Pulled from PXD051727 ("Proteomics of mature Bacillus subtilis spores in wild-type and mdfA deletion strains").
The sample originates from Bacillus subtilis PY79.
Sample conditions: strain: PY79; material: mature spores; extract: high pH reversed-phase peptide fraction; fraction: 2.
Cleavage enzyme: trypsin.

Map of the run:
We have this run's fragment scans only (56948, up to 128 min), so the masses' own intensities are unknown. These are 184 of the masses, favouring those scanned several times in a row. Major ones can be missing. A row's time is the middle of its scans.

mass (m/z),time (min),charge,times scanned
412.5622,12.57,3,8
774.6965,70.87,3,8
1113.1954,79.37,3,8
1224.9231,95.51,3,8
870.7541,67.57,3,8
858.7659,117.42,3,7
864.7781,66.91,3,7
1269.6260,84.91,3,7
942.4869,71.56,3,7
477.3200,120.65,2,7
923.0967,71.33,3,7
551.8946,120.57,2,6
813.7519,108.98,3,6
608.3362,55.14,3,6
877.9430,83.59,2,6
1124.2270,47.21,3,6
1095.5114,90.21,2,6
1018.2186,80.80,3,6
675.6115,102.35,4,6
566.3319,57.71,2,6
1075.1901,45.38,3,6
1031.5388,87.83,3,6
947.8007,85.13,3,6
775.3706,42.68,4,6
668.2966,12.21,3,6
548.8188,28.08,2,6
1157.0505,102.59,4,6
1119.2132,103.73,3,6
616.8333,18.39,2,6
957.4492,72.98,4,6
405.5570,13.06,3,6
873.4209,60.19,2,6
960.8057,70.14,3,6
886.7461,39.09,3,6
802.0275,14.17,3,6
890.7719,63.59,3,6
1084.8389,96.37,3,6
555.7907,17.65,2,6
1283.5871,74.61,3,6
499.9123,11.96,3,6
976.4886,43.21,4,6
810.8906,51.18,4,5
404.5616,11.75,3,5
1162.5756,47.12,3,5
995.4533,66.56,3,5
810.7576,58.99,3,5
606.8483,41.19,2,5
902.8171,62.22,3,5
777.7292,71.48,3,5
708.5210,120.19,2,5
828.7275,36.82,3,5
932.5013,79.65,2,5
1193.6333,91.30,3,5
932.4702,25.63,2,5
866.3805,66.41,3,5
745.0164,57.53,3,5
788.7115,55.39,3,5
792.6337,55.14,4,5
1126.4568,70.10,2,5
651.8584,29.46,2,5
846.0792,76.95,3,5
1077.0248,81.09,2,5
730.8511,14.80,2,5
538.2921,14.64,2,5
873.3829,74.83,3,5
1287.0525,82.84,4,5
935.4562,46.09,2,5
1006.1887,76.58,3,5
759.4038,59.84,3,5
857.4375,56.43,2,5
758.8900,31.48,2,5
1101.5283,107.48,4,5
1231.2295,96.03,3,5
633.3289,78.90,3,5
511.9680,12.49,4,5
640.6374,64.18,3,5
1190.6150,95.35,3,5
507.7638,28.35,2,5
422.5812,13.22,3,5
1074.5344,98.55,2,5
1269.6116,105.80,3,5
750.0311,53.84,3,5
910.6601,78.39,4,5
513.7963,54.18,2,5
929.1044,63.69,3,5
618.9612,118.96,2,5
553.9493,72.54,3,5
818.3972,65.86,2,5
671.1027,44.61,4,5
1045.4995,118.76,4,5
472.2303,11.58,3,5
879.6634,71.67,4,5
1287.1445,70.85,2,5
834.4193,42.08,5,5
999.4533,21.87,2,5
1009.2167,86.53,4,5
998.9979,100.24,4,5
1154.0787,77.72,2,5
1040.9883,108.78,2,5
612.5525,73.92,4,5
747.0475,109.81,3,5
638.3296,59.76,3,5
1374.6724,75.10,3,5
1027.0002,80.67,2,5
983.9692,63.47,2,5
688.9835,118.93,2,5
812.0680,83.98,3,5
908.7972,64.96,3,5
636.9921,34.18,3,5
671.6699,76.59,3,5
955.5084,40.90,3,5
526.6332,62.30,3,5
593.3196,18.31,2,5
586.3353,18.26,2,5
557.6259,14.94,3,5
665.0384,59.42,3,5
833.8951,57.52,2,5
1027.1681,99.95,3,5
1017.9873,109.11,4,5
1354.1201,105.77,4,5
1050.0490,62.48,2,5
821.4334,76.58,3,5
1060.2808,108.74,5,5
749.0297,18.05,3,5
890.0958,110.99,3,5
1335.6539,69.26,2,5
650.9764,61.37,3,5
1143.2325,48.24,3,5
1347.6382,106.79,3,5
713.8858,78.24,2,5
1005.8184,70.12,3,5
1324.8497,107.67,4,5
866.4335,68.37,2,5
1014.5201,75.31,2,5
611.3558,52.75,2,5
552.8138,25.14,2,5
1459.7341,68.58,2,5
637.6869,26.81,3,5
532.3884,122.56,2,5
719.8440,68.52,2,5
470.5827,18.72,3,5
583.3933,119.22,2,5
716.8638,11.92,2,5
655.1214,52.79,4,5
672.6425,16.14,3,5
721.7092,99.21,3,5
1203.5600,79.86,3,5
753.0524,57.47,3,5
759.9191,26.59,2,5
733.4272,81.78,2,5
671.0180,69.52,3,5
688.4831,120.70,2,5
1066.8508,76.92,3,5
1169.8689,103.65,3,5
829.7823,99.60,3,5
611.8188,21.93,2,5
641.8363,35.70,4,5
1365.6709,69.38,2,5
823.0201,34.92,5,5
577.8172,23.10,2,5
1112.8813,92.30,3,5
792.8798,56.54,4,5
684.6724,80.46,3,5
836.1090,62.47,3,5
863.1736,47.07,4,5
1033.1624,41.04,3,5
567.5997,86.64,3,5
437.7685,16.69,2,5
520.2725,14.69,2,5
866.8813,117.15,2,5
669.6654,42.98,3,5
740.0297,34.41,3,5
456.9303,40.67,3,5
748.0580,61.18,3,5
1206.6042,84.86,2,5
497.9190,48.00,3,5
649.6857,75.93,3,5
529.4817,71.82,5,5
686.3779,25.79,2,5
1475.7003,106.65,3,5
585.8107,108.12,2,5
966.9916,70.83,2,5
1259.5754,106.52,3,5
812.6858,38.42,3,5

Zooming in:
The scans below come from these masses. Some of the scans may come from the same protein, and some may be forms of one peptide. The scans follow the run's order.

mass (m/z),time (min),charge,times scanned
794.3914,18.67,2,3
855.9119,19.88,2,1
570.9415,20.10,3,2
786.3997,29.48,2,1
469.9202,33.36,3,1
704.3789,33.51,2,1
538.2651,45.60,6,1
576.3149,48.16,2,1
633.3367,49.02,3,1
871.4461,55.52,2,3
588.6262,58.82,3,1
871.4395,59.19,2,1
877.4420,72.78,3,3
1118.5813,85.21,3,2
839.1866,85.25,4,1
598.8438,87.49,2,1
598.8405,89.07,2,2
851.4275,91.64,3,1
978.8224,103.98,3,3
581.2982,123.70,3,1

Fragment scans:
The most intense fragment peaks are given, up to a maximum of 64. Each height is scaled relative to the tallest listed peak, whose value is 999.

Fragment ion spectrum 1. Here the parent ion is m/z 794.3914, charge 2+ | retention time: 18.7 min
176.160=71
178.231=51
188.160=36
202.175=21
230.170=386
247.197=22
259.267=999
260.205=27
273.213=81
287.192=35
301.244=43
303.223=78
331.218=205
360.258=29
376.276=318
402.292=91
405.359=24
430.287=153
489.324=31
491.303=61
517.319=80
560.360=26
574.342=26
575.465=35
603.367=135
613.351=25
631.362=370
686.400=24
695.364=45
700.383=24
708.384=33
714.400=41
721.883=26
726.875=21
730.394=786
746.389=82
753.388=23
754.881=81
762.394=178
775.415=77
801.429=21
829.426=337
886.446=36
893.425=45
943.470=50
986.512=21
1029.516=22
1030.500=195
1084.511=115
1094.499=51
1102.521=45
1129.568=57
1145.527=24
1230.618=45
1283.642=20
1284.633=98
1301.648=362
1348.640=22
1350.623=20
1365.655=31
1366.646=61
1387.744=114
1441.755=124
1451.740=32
Candidate: (+229.16)-TVSNM(+15.99)DGM(+15.99)DK(+229.16)
Conf.: very strong, 99%
Next best: none found
Protein: Phosphopentomutase (drm, P46353)
Ion assignments: {"230.170": "tag ion", "303.223": "a1", "331.218": "b1", "376.276": "y1", "402.292": "a2", "430.287": "b2", "489.324": "a3", "491.303": "y2", "517.319": "b3", "574.342": "y3-64", "603.367": "a4", "613.351": "b4-18", "631.362": "b4", "695.364": "y4", "714.400": "b5-64", "746.389": "y5-64", "762.394": "parent-64^2", "829.426": "b6-64", "886.446": "b7-64", "893.425": "b6", "1094.499": "y8-64"}

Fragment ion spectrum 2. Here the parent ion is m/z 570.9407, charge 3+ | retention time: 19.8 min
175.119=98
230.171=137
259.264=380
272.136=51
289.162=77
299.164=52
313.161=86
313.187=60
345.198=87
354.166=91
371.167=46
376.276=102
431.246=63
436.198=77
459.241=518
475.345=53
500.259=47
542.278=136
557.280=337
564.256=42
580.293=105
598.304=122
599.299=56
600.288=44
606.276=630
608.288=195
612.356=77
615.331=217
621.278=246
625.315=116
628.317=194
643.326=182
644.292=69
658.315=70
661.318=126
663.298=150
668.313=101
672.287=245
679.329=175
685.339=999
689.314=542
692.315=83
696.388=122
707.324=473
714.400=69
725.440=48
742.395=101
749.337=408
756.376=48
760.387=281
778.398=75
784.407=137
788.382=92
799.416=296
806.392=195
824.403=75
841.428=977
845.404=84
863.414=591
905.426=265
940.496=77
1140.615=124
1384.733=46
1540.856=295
Candidate: (+229.16)-DNM(+15.99)TVGVGAGQM(+15.99)NR
Conf.: very strong, 99%
Next best: none found
Protein: Bifunctional purine biosynthesis protein PurH (purH, P12048)
Ion assignments: {"175.119": "y1", "230.171": "tag ion", "272.136": "y2-17", "289.162": "y2", "313.187": "int VGVG", "345.198": "b1", "431.246": "a2", "436.198": "y3", "459.241": "b2", "500.259": "y4-64", "542.278": "b3-64", "557.280": "y5-64", "564.256": "y4", "606.276": "b3", "621.278": "y5", "628.317": "y6-64", "643.326": "b4-64", "679.329": "a4", "685.339": "y7-64", "689.314": "b4-18", "692.315": "y6", "707.324": "b4", "742.395": "b5-64", "749.337": "y7", "778.398": "a5", "784.407": "y8-64", "788.382": "b5-18", "799.416": "b6-64", "806.392": "b5", "841.428": "y9-64", "845.404": "b6-18", "863.414": "b6", "905.426": "y9", "940.496": "y10-64"}

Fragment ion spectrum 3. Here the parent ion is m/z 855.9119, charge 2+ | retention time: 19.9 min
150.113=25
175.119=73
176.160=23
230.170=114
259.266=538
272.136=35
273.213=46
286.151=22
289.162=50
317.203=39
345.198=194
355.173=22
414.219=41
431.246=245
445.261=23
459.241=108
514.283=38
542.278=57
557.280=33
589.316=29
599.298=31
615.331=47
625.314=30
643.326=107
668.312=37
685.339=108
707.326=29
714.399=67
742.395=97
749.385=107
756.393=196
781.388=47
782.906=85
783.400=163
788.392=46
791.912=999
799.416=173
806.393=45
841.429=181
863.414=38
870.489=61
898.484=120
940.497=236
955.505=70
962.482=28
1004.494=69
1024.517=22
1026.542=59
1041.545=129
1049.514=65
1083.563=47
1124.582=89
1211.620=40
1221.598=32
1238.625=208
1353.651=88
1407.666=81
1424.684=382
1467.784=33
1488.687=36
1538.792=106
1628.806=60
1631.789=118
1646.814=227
Same neutral mass as scan 2, in a different charge state and at about the same time. Shared peaks include scan 2's b1, b2, b4, b5, b6, y1 and y2.
Candidate: (+229.16)-DNM(+15.99)TVGVGAGQM(+15.99)NR
Conf.: strong, 90%
Next best: none found
Protein: Bifunctional purine biosynthesis protein PurH (purH, P12048)
Ion assignments: {"175.119": "y1", "230.170": "tag ion", "272.136": "y2-17", "289.162": "y2", "317.203": "a1", "345.198": "b1", "431.246": "a2", "459.241": "b2", "542.278": "b3-64", "557.280": "y5-64", "643.326": "b4-64", "685.339": "y7-64", "707.326": "b4", "742.395": "b5-64", "799.416": "b6-64", "806.393": "b5", "841.429": "y9-64", "863.414": "b6", "898.484": "b7-64", "940.497": "y10-64", "955.505": "b8-64", "962.482": "b7", "1004.494": "y10", "1026.542": "b9-64", "1041.545": "y11-64", "1083.563": "b10-64", "1211.620": "b11-64"}

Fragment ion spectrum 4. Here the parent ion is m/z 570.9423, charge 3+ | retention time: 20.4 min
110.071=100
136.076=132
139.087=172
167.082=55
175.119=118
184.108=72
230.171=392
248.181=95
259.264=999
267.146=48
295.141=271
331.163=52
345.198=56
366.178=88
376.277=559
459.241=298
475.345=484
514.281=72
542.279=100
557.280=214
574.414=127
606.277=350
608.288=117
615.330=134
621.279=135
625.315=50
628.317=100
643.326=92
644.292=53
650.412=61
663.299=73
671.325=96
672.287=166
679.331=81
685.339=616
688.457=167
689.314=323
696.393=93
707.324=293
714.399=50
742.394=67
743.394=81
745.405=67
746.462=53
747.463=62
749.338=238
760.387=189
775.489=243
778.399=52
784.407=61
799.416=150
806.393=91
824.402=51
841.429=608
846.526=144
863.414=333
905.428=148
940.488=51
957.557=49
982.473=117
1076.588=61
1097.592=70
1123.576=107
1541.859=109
Same neutral mass as scan 3, in a different charge state and at about the same time. Recurring here: scan 3's b1, b2, b4, b5, b6 and y1.
Candidate: (+229.16)-DNM(+15.99)TVGVGAGQM(+15.99)NR
Conf.: very strong, 99%
Next best: none found
Protein: Bifunctional purine biosynthesis protein PurH (purH, P12048)
Ion assignments: {"175.119": "y1", "230.171": "tag ion", "345.198": "b1", "459.241": "b2", "542.279": "b3-64", "557.280": "y5-64", "606.277": "b3", "621.279": "y5", "628.317": "y6-64", "643.326": "b4-64", "679.331": "a4", "685.339": "y7-64", "689.314": "b4-18", "707.324": "b4", "742.394": "b5-64", "749.338": "y7", "778.399": "a5", "784.407": "y8-64", "799.416": "b6-64", "806.393": "b5", "841.429": "y9-64", "863.414": "b6", "905.428": "y9"}

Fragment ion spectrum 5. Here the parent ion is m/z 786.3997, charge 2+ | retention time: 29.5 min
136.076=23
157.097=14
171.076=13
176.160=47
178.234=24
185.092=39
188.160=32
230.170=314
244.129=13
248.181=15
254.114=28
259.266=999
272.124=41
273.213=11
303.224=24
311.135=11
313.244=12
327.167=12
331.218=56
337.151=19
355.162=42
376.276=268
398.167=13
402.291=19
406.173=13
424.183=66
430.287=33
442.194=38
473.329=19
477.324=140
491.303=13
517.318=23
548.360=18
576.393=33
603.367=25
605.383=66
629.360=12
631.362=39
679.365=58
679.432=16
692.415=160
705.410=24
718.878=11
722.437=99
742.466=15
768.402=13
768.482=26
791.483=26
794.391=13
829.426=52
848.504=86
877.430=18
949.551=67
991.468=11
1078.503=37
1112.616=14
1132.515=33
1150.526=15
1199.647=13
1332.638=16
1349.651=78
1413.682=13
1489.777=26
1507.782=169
Relative to scan 1, this peptide measures about 15.98 Da lighter. Recurring here: that scan's b1, b2, b3, b4, y1 and y2. Shifted by that mass: scan 1's y4 to 679.365.
Candidate: (+229.16)-TVSNM(+15.99)DGMDK(+229.16)
Conf.: strong, 90%
Next best: none found
Protein: Phosphopentomutase (drm, P46353)
Ion assignments: {"230.170": "tag ion", "303.224": "a1", "331.218": "b1", "376.276": "y1", "402.291": "a2", "430.287": "b2", "491.303": "y2", "517.318": "b3", "603.367": "a4", "631.362": "b4", "679.365": "y4", "794.391": "y5", "829.426": "b6-64", "877.430": "y6-64", "991.468": "y7-64", "1078.503": "y8-64", "1132.515": "b9-64"}

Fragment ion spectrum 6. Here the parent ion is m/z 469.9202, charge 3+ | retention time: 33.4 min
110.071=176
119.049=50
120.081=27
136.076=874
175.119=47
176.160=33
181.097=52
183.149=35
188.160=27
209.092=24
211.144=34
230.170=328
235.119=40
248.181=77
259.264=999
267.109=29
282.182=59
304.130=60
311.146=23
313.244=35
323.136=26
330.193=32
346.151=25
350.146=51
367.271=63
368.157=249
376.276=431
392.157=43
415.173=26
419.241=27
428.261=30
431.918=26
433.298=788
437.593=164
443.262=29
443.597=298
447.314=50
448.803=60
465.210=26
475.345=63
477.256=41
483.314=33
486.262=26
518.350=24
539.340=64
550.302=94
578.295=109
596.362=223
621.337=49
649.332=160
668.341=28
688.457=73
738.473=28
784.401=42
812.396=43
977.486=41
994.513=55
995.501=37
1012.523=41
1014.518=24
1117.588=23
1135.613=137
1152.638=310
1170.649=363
Candidate: TEHPLAYYGK(+229.16)
Conf.: very strong, 99%
Next best: none found
Protein: Phosphopentomutase (drm, P46353)
Ion assignments: {"110.071": "immonium H", "136.076": "immonium Y", "183.149": "int PL-28", "211.144": "int PL", "230.170": "tag ion", "235.119": "int HP", "267.109": "int EH", "282.182": "int PLA", "350.146": "b3-18", "368.157": "b3", "376.276": "y1", "419.241": "int HPLA", "433.298": "y2", "465.210": "b4", "550.302": "a5", "578.295": "b5", "596.362": "y3", "621.337": "a6", "649.332": "b6", "784.401": "a7", "812.396": "b7"}

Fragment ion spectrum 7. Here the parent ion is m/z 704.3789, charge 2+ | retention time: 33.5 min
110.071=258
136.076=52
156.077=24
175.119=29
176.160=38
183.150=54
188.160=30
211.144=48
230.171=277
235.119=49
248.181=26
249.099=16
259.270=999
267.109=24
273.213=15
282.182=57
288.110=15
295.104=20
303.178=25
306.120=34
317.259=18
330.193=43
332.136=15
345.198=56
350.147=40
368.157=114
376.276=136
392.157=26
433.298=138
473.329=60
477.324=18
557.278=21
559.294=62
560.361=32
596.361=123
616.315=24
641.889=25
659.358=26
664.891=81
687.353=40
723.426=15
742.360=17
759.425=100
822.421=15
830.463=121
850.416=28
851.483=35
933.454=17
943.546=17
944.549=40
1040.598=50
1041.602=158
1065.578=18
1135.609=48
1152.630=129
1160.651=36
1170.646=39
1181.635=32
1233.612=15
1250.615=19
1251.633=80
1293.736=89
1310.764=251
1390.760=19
The same neutral mass as scan 6, in a different charge state and at about the same time. Shared peaks include that scan's b3, y1, y2 and y3.
Candidate: TEHPLAYYGK(+229.16)
Conf.: very strong, 99%
Next best: none found
Protein: Phosphopentomutase (drm, P46353)
Ion assignments: {"110.071": "immonium H", "136.076": "immonium Y", "230.171": "tag ion", "282.182": "int PLA", "350.147": "b3-18", "368.157": "b3", "376.276": "y1", "433.298": "y2", "596.361": "y3", "759.425": "y4", "830.463": "y5", "943.546": "y6", "1040.598": "y7"}

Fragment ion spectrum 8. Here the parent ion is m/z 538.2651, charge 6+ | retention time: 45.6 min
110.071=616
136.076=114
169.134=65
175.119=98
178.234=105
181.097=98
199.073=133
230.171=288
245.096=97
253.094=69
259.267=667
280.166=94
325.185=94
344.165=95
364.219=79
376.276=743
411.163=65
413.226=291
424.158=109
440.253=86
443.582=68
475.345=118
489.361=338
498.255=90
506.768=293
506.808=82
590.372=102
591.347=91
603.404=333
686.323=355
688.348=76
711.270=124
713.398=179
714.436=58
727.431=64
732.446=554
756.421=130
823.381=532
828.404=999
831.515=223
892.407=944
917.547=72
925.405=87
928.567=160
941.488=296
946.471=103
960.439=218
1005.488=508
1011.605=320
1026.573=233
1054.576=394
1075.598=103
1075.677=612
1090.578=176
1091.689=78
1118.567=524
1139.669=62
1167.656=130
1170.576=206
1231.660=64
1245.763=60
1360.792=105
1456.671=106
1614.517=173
Candidate: (+229.16)-M(+15.99)REDDLLIITADHGNDPIHHGTDHTR
Conf.: strong, 90%
Next best: none found
Protein: Phosphopentomutase (drm, P46353)
Ion assignments: {"110.071": "immonium H", "175.119": "y1", "230.171": "tag ion", "411.163": "int HGTD", "413.226": "y3", "424.158": "int DHGN", "686.323": "y6", "823.381": "y7", "828.404": "b5-64", "892.407": "b5", "941.488": "b6-64", "960.439": "y8", "1005.488": "b6", "1054.576": "b7-64", "1090.578": "a7", "1118.567": "b7", "1167.656": "b8-64", "1170.576": "y10", "1231.660": "b8", "1456.671": "y13"}

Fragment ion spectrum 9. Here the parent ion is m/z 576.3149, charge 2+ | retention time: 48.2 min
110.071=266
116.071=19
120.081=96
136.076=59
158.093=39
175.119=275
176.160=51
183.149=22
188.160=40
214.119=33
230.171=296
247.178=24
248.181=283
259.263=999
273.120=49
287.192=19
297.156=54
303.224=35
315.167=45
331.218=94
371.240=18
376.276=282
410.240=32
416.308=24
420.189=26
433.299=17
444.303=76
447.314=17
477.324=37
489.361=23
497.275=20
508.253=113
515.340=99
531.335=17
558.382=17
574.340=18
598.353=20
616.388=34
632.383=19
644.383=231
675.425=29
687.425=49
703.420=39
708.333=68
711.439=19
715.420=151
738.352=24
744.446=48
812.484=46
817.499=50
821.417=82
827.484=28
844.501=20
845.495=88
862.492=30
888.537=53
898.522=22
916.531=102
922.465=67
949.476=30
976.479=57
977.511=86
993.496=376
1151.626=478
Candidate: (+229.16)-TIAEAFDR
Conf.: very strong, 99%
Next best: none found
Protein: Bifunctional purine biosynthesis protein PurH (purH, P12048)
Ion assignments: {"120.081": "immonium F", "158.093": "y1-17", "175.119": "y1", "230.171": "tag ion", "273.120": "y2-17", "303.224": "a1", "331.218": "b1", "416.308": "a2", "420.189": "y3-17", "444.303": "b2", "508.253": "y4", "515.340": "b3", "616.388": "a4", "644.383": "b4", "687.425": "a5", "708.333": "y6", "715.420": "b5", "821.417": "y7", "862.492": "b6", "977.511": "b7", "1151.626": "parent"}

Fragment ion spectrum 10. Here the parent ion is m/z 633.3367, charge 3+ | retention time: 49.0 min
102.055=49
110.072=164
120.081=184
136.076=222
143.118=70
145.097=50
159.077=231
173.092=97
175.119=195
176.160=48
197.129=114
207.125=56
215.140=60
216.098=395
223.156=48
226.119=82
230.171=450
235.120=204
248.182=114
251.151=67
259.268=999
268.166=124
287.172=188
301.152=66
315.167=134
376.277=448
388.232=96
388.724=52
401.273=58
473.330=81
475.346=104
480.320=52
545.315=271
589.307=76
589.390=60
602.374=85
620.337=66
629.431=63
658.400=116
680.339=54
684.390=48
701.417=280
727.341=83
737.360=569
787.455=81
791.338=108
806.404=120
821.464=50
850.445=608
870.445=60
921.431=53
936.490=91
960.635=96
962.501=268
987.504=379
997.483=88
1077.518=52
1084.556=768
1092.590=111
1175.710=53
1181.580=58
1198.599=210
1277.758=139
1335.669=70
Candidate: (+229.16)-ISDIYDGEGITSSRR
Conf.: strong, 90%
Next best: none found
Protein: Phosphopentomutase (drm, P46353)
Ion assignments: {"102.055": "immonium E", "136.076": "immonium Y", "175.119": "y1", "230.171": "tag ion", "388.724": "y7^2", "545.315": "b3", "589.307": "y5-17", "658.400": "b4", "821.464": "b5", "936.490": "b6", "962.501": "y9", "1335.669": "y12-18"}

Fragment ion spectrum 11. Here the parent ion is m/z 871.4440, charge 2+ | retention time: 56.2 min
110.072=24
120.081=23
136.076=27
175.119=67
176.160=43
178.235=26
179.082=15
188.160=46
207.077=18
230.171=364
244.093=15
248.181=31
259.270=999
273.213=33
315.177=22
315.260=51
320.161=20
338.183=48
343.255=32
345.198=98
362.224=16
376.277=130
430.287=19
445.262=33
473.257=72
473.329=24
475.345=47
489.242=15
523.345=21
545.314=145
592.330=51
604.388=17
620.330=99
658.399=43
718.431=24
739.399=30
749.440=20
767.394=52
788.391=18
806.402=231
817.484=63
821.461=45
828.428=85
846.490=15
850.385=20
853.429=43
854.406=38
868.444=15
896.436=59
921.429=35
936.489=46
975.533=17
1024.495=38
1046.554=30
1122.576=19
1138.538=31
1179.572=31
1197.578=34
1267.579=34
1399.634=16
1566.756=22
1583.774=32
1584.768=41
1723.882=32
Relative to scan 10, this peptide measures about 156.11 Da lighter. The peaks in common include that scan's b3, b4, b5, b6 and y1. Shifted by that mass: scan 10's y9 to 806.402 (y8 here).
Candidate: (+229.16)-ISDIYDGEGITSSR
Conf.: very strong, 99%
Next best: none found
Protein: Phosphopentomutase (drm, P46353)
Ion assignments: {"136.076": "immonium Y", "175.119": "y1", "230.171": "tag ion", "244.093": "int GEG", "315.260": "a1", "343.255": "b1", "430.287": "b2", "545.314": "b3", "658.399": "b4", "788.391": "y8-18", "806.402": "y8", "821.461": "b5", "921.429": "y9", "936.489": "b6", "1179.572": "b9", "1197.578": "y11", "1399.634": "y13"}
Probable second peptide in the scan: (+229.16)-DQFFEQNEVK(+229.16) (2+), giving y1 376.277, b2 473.257, y2 475.345, y3 604.388, y4 718.431, b4 767.394, y5 846.490, b5 896.436, y6 975.533, b6 1024.495, b7 1138.538, b8 1267.579

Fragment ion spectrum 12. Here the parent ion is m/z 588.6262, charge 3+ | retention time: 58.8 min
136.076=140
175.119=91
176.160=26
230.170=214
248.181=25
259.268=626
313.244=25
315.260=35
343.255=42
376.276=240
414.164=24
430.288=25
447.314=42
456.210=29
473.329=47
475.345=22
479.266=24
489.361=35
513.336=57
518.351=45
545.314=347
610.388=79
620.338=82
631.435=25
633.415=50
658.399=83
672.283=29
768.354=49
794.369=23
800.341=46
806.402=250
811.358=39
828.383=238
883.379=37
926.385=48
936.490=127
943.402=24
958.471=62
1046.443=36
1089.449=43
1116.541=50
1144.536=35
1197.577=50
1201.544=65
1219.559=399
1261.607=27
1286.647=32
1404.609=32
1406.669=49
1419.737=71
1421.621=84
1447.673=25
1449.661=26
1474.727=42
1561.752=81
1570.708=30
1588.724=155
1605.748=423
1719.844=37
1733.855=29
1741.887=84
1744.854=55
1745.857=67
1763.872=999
Compared with scan 11, the neutral mass is about 21.98 Da heavier. The peaks in common include scan 11's b1, b2, b3, b4, b6 and y1. Shifted by that mass: scan 11's y8 to 828.383, y9 to 943.402, y11 to 1219.559, y13 to 1421.621.
Candidate: (+229.16)-ISDIYDGEGITSSR plus a sodium ion in place of a proton (+21.982 Da), site not determined
Conf.: strong, 90%
Next best: none found
Protein: Phosphopentomutase (drm, P46353)
Ion assignments: {"136.076": "immonium Y", "175.119": "y1", "230.170": "tag ion", "315.260": "a1", "343.255": "b1", "430.288": "b2", "545.314": "b3", "620.338": "y6", "658.399": "b4", "811.358": "y8-17", "828.383": "y8", "926.385": "y9-17", "936.490": "b6", "943.402": "y9", "1089.449": "y10-17", "1116.541": "a8", "1144.536": "b8", "1219.559": "y11", "1421.621": "y13", "1763.872": "parent"}

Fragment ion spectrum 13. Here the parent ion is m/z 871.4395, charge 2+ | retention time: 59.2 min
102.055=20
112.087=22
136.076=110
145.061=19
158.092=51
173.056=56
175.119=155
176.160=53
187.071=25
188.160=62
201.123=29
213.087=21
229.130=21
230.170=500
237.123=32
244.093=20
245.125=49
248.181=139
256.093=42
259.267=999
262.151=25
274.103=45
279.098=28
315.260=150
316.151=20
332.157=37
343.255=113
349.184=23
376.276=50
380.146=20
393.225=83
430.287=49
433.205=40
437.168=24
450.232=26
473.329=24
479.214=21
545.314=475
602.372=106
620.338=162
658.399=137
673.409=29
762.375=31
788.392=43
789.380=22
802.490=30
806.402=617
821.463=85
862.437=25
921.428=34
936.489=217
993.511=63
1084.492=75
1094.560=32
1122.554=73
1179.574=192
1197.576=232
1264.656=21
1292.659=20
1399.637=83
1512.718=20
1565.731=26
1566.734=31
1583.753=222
Same precursor as scan 11, but 3 min later. Recurring here: that scan's b5, b6, b9, y1, y8, y9, y11 and y13.
Candidate: (+229.16)-ISDIYDGEGITSSR
Conf.: strong, 90%
Next best: none found
Protein: Phosphopentomutase (drm, P46353)
Ion assignments: {"102.055": "immonium E", "112.087": "immonium R-17", "136.076": "immonium Y", "145.061": "int DG-28", "158.092": "y1-17", "173.056": "int DG", "175.119": "y1", "187.071": "int GE", "230.170": "tag ion", "244.093": "int GEG", "245.125": "y2-17", "262.151": "y2", "279.098": "int YD", "315.260": "a1", "316.151": "int SDI", "332.157": "y3-17", "343.255": "b1", "349.184": "y3", "430.287": "b2", "433.205": "y4-17", "450.232": "y4", "479.214": "int SDIY", "545.314": "b3", "620.338": "y6", "658.399": "b4", "788.392": "y8-18", "789.380": "y8-17", "806.402": "y8", "821.463": "b5", "862.437": "parent-18^2", "921.428": "y9", "936.489": "b6", "993.511": "b7", "1084.492": "y10", "1094.560": "a8", "1122.554": "b8", "1179.574": "b9", "1197.576": "y11", "1292.659": "b10", "1399.637": "y13"}

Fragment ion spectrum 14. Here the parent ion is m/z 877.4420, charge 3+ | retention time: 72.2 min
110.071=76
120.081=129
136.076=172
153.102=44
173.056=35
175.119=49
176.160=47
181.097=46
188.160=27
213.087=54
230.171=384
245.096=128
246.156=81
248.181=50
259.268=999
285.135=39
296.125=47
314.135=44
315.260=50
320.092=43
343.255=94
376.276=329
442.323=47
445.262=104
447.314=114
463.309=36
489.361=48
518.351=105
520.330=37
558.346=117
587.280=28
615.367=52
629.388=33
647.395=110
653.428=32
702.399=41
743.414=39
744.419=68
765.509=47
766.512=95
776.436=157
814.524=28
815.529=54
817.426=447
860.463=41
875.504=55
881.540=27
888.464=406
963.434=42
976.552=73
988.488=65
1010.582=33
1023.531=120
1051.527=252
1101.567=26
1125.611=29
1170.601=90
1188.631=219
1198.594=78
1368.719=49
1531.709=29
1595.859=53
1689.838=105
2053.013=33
Candidate: (+229.16)-GSALGSDAYFPM(+15.99)PDTVEEAAK(+229.16)
Conf.: very strong, 99%
Next best: none found
Protein: Bifunctional purine biosynthesis protein PurH (purH, P12048)
Ion assignments: {"120.081": "immonium F", "136.076": "immonium Y", "213.087": "int PD", "230.171": "tag ion", "245.096": "int PM(+15.99)", "296.125": "int PDT-18", "314.135": "int PDT", "376.276": "y1", "445.262": "b3", "447.314": "y2", "518.351": "y3", "558.346": "b4", "615.367": "b5", "629.388": "y4-18", "647.395": "y4", "702.399": "b6", "776.436": "y5", "817.426": "b7", "860.463": "a8", "875.504": "y6", "888.464": "b8", "976.552": "y7", "1023.531": "a9", "1051.527": "b9", "1170.601": "a10", "1188.631": "y9", "1198.594": "b10", "1368.719": "y11-64"}

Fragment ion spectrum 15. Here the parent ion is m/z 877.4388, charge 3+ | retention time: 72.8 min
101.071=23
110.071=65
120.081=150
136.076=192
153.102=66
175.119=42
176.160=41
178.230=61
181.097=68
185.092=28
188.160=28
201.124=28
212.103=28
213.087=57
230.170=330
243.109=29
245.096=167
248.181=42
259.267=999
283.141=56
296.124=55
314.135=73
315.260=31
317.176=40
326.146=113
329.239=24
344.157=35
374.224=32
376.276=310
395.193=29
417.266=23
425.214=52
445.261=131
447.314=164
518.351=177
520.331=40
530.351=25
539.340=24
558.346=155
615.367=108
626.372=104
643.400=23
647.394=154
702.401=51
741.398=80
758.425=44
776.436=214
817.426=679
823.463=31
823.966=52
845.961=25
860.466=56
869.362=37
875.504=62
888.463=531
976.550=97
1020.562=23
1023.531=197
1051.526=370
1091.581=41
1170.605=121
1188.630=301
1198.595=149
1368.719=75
Same precursor as scan 14. Shared peaks include that scan's y1, y2, y3, y4, y5, y6, y7 and y9.
Candidate: (+229.16)-GSALGSDAYFPM(+15.99)PDTVEEAAK(+229.16)
Conf.: very strong, 99%
Next best: none found
Protein: Bifunctional purine biosynthesis protein PurH (purH, P12048)
Ion assignments: {"120.081": "immonium F", "136.076": "immonium Y", "185.092": "int PD-28", "201.124": "int TV", "213.087": "int PD", "230.170": "tag ion", "245.096": "int PM(+15.99)", "296.124": "int PDT-18", "314.135": "int PDT", "374.224": "b2", "376.276": "y1", "417.266": "a3", "445.261": "b3", "447.314": "y2", "518.351": "y3", "530.351": "a4", "558.346": "b4", "615.367": "b5", "647.394": "y4", "702.401": "b6", "758.425": "y5-18", "776.436": "y5", "817.426": "b7", "860.466": "a8", "875.504": "y6", "888.463": "b8", "976.550": "y7", "1023.531": "a9", "1051.526": "b9", "1091.581": "y8", "1170.605": "a10", "1188.630": "y9", "1198.595": "b10", "1368.719": "y11-64"}

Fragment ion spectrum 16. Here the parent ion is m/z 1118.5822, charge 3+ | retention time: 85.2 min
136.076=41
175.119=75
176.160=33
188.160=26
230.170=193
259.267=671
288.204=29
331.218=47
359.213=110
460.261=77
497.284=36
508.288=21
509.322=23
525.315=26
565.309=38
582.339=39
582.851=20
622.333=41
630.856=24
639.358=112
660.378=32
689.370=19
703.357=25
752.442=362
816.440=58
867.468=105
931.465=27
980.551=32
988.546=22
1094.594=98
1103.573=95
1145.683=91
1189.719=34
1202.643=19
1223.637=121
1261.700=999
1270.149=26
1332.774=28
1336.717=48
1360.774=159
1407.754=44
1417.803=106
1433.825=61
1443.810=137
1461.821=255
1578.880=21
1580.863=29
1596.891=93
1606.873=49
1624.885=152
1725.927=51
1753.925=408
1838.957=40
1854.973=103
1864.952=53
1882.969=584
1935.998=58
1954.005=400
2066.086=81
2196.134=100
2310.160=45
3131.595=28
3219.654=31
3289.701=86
Candidate: (+229.16)-ETISK(+229.16)EDVTYEEAIENIDIGGPGM(+15.99)LR
Conf.: very strong, 98%
Next best: none found
Protein: Bifunctional purine biosynthesis protein PurH (purH, P12048)
Ion assignments: {"136.076": "immonium Y", "175.119": "y1", "230.170": "tag ion", "288.204": "y2", "331.218": "a1", "359.213": "b1", "460.261": "b2", "509.322": "b5^2", "525.315": "y5-64", "582.339": "y6-64", "639.358": "y7-64", "660.378": "b4", "689.370": "int SK(+229.16)ED", "703.357": "y7", "752.442": "y8-64", "816.440": "y8", "867.468": "y9-64", "931.465": "y9", "980.551": "y10-64", "1094.594": "y11-64", "1223.637": "y12-64", "1261.700": "b7", "1332.774": "a8", "1336.717": "y13-64", "1360.774": "b8", "1407.754": "y14-64", "1433.825": "a9", "1443.810": "b9-18", "1461.821": "b9", "1596.891": "a10", "1606.873": "b10-18", "1624.885": "b10", "1725.927": "a11", "1753.925": "b11", "1854.973": "a12", "1864.952": "b12-18", "1882.969": "b12", "1935.998": "b13-18", "1954.005": "b13", "2196.134": "b15", "2310.160": "b16"}

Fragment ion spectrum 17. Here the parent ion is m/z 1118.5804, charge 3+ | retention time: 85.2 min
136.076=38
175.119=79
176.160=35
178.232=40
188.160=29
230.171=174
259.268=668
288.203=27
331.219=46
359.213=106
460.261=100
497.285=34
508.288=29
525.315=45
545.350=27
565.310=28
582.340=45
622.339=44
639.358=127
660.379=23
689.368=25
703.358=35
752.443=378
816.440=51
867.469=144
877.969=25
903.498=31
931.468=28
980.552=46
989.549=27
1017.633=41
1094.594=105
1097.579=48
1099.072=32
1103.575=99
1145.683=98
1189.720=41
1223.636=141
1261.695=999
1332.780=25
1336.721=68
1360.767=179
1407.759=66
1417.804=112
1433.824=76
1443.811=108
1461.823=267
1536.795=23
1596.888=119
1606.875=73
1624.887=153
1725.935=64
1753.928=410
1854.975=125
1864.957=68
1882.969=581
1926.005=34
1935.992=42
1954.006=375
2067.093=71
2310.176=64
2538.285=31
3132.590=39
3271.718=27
Same precursor as scan 16 and at about the same time. Shared peaks include that scan's b12, b13, b16, y1, y2, y7, y8 and y9.
Candidate: (+229.16)-ETISK(+229.16)EDVTYEEAIENIDIGGPGM(+15.99)LR
Conf.: very strong, 98%
Next best: none found
Protein: Bifunctional purine biosynthesis protein PurH (purH, P12048)
Ion assignments: {"136.076": "immonium Y", "175.119": "y1", "230.171": "tag ion", "288.203": "y2", "331.219": "a1", "359.213": "b1", "460.261": "b2", "525.315": "y5-64", "545.350": "a3", "582.340": "y6-64", "639.358": "y7-64", "660.379": "b4", "689.368": "int SK(+229.16)ED", "703.358": "y7", "752.443": "y8-64", "816.440": "y8", "867.469": "y9-64", "931.468": "y9", "980.552": "y10-64", "1017.633": "b5", "1094.594": "y11-64", "1223.636": "y12-64", "1261.695": "b7", "1332.780": "a8", "1336.721": "y13-64", "1360.767": "b8", "1407.759": "y14-64", "1433.824": "a9", "1443.811": "b9-18", "1461.823": "b9", "1536.795": "y15-64", "1596.888": "a10", "1606.875": "b10-18", "1624.887": "b10", "1725.935": "a11", "1753.928": "b11", "1854.975": "a12", "1864.957": "b12-18", "1882.969": "b12", "1926.005": "a13", "1935.992": "b13-18", "1954.006": "b13", "2067.093": "b14", "2310.176": "b16", "2538.285": "b18"}

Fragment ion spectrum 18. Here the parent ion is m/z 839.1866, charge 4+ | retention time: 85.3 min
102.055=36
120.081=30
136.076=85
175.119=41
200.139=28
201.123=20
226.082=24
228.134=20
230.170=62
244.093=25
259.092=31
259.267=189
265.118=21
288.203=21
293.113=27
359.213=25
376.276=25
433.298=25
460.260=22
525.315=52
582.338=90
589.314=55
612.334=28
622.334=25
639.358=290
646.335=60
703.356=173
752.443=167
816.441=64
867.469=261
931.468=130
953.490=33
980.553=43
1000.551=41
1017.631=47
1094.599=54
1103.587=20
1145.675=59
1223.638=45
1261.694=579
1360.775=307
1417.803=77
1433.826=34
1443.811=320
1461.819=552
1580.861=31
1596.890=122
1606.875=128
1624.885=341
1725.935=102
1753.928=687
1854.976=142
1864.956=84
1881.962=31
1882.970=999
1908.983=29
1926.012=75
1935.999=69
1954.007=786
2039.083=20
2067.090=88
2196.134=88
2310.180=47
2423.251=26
Same neutral mass as scan 17, in a different charge state and at about the same time. Shared peaks include that scan's b13, b14, b16, y1, y2, y7, y8 and y9.
Candidate: (+229.16)-ETISK(+229.16)EDVTYEEAIENIDIGGPGM(+15.99)LR
Conf.: very strong, 98%
Next best: none found
Protein: Bifunctional purine biosynthesis protein PurH (purH, P12048)
Ion assignments: {"102.055": "immonium E", "136.076": "immonium Y", "175.119": "y1", "200.139": "int NI-28", "201.123": "int IS", "226.082": "int EN-18", "228.134": "int NI", "230.170": "tag ion", "244.093": "int EN", "259.092": "int EE", "265.118": "int TY", "288.203": "y2", "293.113": "int YE", "359.213": "b1", "460.260": "b2", "525.315": "y5-64", "582.338": "y6-64", "589.314": "y5", "639.358": "y7-64", "646.335": "y6", "703.356": "y7", "752.443": "y8-64", "816.441": "y8", "867.469": "y9-64", "931.468": "y9", "980.553": "y10-64", "1017.631": "b5", "1094.599": "y11-64", "1223.638": "y12-64", "1261.694": "b7", "1360.775": "b8", "1433.826": "a9", "1443.811": "b9-18", "1461.819": "b9", "1596.890": "a10", "1606.875": "b10-18", "1624.885": "b10", "1725.935": "a11", "1753.928": "b11", "1854.976": "a12", "1864.956": "b12-18", "1882.970": "b12", "1926.012": "a13", "1935.999": "b13-18", "1954.007": "b13", "2039.083": "a14", "2067.090": "b14", "2196.134": "b15", "2310.180": "b16", "2423.251": "b17"}

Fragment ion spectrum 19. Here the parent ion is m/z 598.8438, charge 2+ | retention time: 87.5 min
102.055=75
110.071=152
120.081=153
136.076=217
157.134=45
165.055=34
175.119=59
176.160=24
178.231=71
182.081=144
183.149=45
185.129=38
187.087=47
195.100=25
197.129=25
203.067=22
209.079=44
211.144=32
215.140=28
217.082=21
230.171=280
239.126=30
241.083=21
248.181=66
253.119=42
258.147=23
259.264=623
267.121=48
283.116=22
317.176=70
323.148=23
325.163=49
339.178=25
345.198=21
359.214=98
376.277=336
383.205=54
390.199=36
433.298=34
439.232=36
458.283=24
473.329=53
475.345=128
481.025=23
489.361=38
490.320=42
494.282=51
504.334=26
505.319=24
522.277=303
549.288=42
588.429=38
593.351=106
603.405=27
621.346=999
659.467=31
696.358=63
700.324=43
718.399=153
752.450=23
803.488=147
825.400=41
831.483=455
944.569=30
Candidate: (+229.16)-EYVPILAY
Conf.: very strong, 99%
Next best: none found
Protein: Phosphopentomutase (drm, P46353)
Ion assignments: {"102.055": "immonium E", "136.076": "immonium Y", "157.134": "int LA-28", "182.081": "y1", "183.149": "int PI-28", "185.129": "int LA", "197.129": "int VP", "211.144": "int PI", "230.171": "tag ion", "253.119": "y2", "359.214": "b1", "494.282": "a2", "522.277": "b2", "593.351": "a3", "621.346": "b3", "718.399": "b4", "803.488": "a5", "831.483": "b5", "944.569": "b6"}

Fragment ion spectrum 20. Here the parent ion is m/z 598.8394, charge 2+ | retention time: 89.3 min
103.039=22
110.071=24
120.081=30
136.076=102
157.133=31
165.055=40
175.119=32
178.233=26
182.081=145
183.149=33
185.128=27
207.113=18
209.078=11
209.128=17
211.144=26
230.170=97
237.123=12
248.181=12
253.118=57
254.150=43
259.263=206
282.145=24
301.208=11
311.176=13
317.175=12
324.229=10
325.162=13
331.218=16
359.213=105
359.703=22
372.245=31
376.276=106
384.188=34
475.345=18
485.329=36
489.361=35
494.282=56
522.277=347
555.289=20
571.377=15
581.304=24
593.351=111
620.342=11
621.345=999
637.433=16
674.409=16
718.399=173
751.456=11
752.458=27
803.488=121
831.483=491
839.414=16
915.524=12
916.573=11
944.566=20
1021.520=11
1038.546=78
The same precursor as scan 19, but 2 min later. Shared peaks include that scan's b1, b2, b3, b4, b5, b6, y1 and y2.
Candidate: (+229.16)-EYVPILAY
Conf.: very strong, 99%
Next best: none found
Protein: Phosphopentomutase (drm, P46353)
Ion assignments: {"136.076": "immonium Y", "157.133": "int LA-28", "182.081": "y1", "183.149": "int PI-28", "185.128": "int LA", "211.144": "int PI", "230.170": "tag ion", "253.118": "y2", "324.229": "int PIL", "331.218": "a1", "359.213": "b1", "494.282": "a2", "522.277": "b2", "593.351": "a3", "621.345": "b3", "718.399": "b4", "803.488": "a5", "831.483": "b5", "916.573": "a6", "944.566": "b6"}

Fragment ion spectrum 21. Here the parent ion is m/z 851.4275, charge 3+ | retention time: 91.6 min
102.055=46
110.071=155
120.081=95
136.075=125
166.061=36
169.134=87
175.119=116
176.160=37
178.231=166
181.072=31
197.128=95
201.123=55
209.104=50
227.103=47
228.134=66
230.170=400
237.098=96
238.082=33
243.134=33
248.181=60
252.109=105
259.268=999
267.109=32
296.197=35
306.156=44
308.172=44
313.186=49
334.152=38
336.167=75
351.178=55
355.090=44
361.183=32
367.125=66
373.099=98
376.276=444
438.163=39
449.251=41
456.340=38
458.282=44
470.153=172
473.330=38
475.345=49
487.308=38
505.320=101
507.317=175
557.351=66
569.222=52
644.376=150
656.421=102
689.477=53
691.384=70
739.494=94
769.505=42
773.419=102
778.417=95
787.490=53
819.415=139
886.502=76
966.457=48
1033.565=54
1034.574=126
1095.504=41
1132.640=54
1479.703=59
Candidate: (+229.16)-EDVTYEEAIENIDIGGPGMLR via the M+2 peak
Conf.: weak, 50%
Next best: (+229.16)-EC(+57.02)WQSIARQEADRADEK(+229.16) via the M+2 peak (very weak, 15%)
Another sequence also explains some of the peaks.
Protein: Bifunctional purine biosynthesis protein PurH (purH, P12048), if the peptide is right
Ion assignments (first sequence): {"102.055": "immonium E", "136.075": "immonium Y", "175.119": "y1", "230.170": "tag ion", "819.415": "b5-18", "966.457": "b6", "1095.504": "b7"}

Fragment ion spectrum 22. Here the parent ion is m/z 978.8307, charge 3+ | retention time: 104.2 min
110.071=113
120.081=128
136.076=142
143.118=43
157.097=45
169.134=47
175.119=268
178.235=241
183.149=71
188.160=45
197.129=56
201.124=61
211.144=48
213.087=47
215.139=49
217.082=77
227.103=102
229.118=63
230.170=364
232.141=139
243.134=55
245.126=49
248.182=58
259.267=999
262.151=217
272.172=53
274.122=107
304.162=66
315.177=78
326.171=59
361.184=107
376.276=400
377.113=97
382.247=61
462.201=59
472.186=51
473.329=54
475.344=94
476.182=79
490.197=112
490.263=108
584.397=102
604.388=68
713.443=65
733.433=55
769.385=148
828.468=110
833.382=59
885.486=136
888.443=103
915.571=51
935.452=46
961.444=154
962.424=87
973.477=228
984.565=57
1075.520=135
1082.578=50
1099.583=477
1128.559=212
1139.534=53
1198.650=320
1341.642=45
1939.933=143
Candidate: (+229.16)-LLQEN(+0.98)GVN(+0.98)VIGISEVTGFPEIM(+15.99)DGR
Conf.: strong, 90%
Next best: none found
Protein: a variant or close relative of Bifunctional purine biosynthesis protein PurH (purH, P12048)
Ion assignments: {"120.081": "immonium F", "175.119": "y1", "230.170": "tag ion", "232.141": "y2", "584.397": "b3", "713.443": "b4", "769.385": "y7-64", "828.468": "b5", "833.382": "y7", "885.486": "b6", "973.477": "y9-64", "984.565": "b7", "1099.583": "b8", "1198.650": "b9"}

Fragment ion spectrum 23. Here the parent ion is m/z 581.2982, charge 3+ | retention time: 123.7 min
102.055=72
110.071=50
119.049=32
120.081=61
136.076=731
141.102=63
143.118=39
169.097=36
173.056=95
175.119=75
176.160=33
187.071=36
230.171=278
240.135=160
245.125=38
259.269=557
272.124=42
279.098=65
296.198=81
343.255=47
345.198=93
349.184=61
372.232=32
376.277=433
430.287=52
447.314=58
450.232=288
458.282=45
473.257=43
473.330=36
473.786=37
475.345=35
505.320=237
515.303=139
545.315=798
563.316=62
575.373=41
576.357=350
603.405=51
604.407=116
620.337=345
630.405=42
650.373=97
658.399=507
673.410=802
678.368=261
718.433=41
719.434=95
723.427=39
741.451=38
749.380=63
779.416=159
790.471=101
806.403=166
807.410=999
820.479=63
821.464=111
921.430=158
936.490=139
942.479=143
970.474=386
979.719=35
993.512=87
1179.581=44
The same neutral mass as scan 11, at another charge, but 68 min later. The peaks in common include scan 11's b3, b4, b5, b6, b9, y1, y8 and y9.
Candidate: (+229.16)-ISDIYDGEGITSSR
Conf.: very strong, 99%
Next best: none found
Protein: Phosphopentomutase (drm, P46353)
Ion assignments: {"102.055": "immonium E", "136.076": "immonium Y", "175.119": "y1", "230.171": "tag ion", "245.125": "y2-17", "343.255": "b1", "349.184": "y3", "430.287": "b2", "450.232": "y4", "545.315": "b3", "563.316": "y5", "620.337": "y6", "630.405": "a4", "658.399": "b4", "749.380": "y7", "806.403": "y8", "821.464": "b5", "921.430": "y9", "936.490": "b6", "993.512": "b7", "1179.581": "b9"}

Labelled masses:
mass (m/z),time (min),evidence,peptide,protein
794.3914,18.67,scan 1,(+229.16)-TVSNM(+15.99)DGM(+15.99)DK(+229.16),drm
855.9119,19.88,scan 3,(+229.16)-DNM(+15.99)TVGVGAGQM(+15.99)NR,purH
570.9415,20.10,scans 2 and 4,(+229.16)-DNM(+15.99)TVGVGAGQM(+15.99)NR,purH
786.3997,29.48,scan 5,(+229.16)-TVSNM(+15.99)DGMDK(+229.16),drm
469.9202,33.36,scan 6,TEHPLAYYGK(+229.16),drm
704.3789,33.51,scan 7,TEHPLAYYGK(+229.16),drm
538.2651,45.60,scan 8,(+229.16)-M(+15.99)REDDLLIITADHGNDPIHHGTDHTR,drm
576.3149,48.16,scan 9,(+229.16)-TIAEAFDR,purH
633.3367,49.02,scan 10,(+229.16)-ISDIYDGEGITSSRR,drm
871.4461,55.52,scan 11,(+229.16)-ISDIYDGEGITSSR,drm
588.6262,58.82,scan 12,"(+229.16)-ISDIYDGEGITSSR, carrying a sodium ion in place of a proton (+21.982 Da) at an undetermined site",drm
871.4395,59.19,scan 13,(+229.16)-ISDIYDGEGITSSR,drm
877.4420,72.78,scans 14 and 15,(+229.16)-GSALGSDAYFPM(+15.99)PDTVEEAAK(+229.16),purH
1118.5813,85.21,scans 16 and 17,(+229.16)-ETISK(+229.16)EDVTYEEAIENIDIGGPGM(+15.99)LR,purH
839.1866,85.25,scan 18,(+229.16)-ETISK(+229.16)EDVTYEEAIENIDIGGPGM(+15.99)LR,purH
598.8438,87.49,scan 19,(+229.16)-EYVPILAY,drm
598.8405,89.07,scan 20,(+229.16)-EYVPILAY,drm
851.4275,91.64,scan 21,(+229.16)-EDVTYEEAIENIDIGGPGMLR via the M+2 peak (only a guess),"purH, if the peptide is right"
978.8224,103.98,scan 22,(+229.16)-LLQEN(+0.98)GVN(+0.98)VIGISEVTGFPEIM(+15.99)DGR,a variant or close relative of purH
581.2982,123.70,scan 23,(+229.16)-ISDIYDGEGITSSR,drm

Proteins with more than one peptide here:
- Scans 1, 5, 6, 7, 8, 10, 11, 12, 13, 19, 20 and 23: 6 peptides of Phosphopentomutase (drm, P46353). These scans cover residues 68-77, 243-267 and 318-351 of its 394 residues.
- Scans 2, 3, 4, 9, 14, 15, 16, 17, 18 and 22: 5 peptides of Bifunctional purine biosynthesis protein PurH (purH, P12048) or of its close relatives. Scan 21 may belong here too.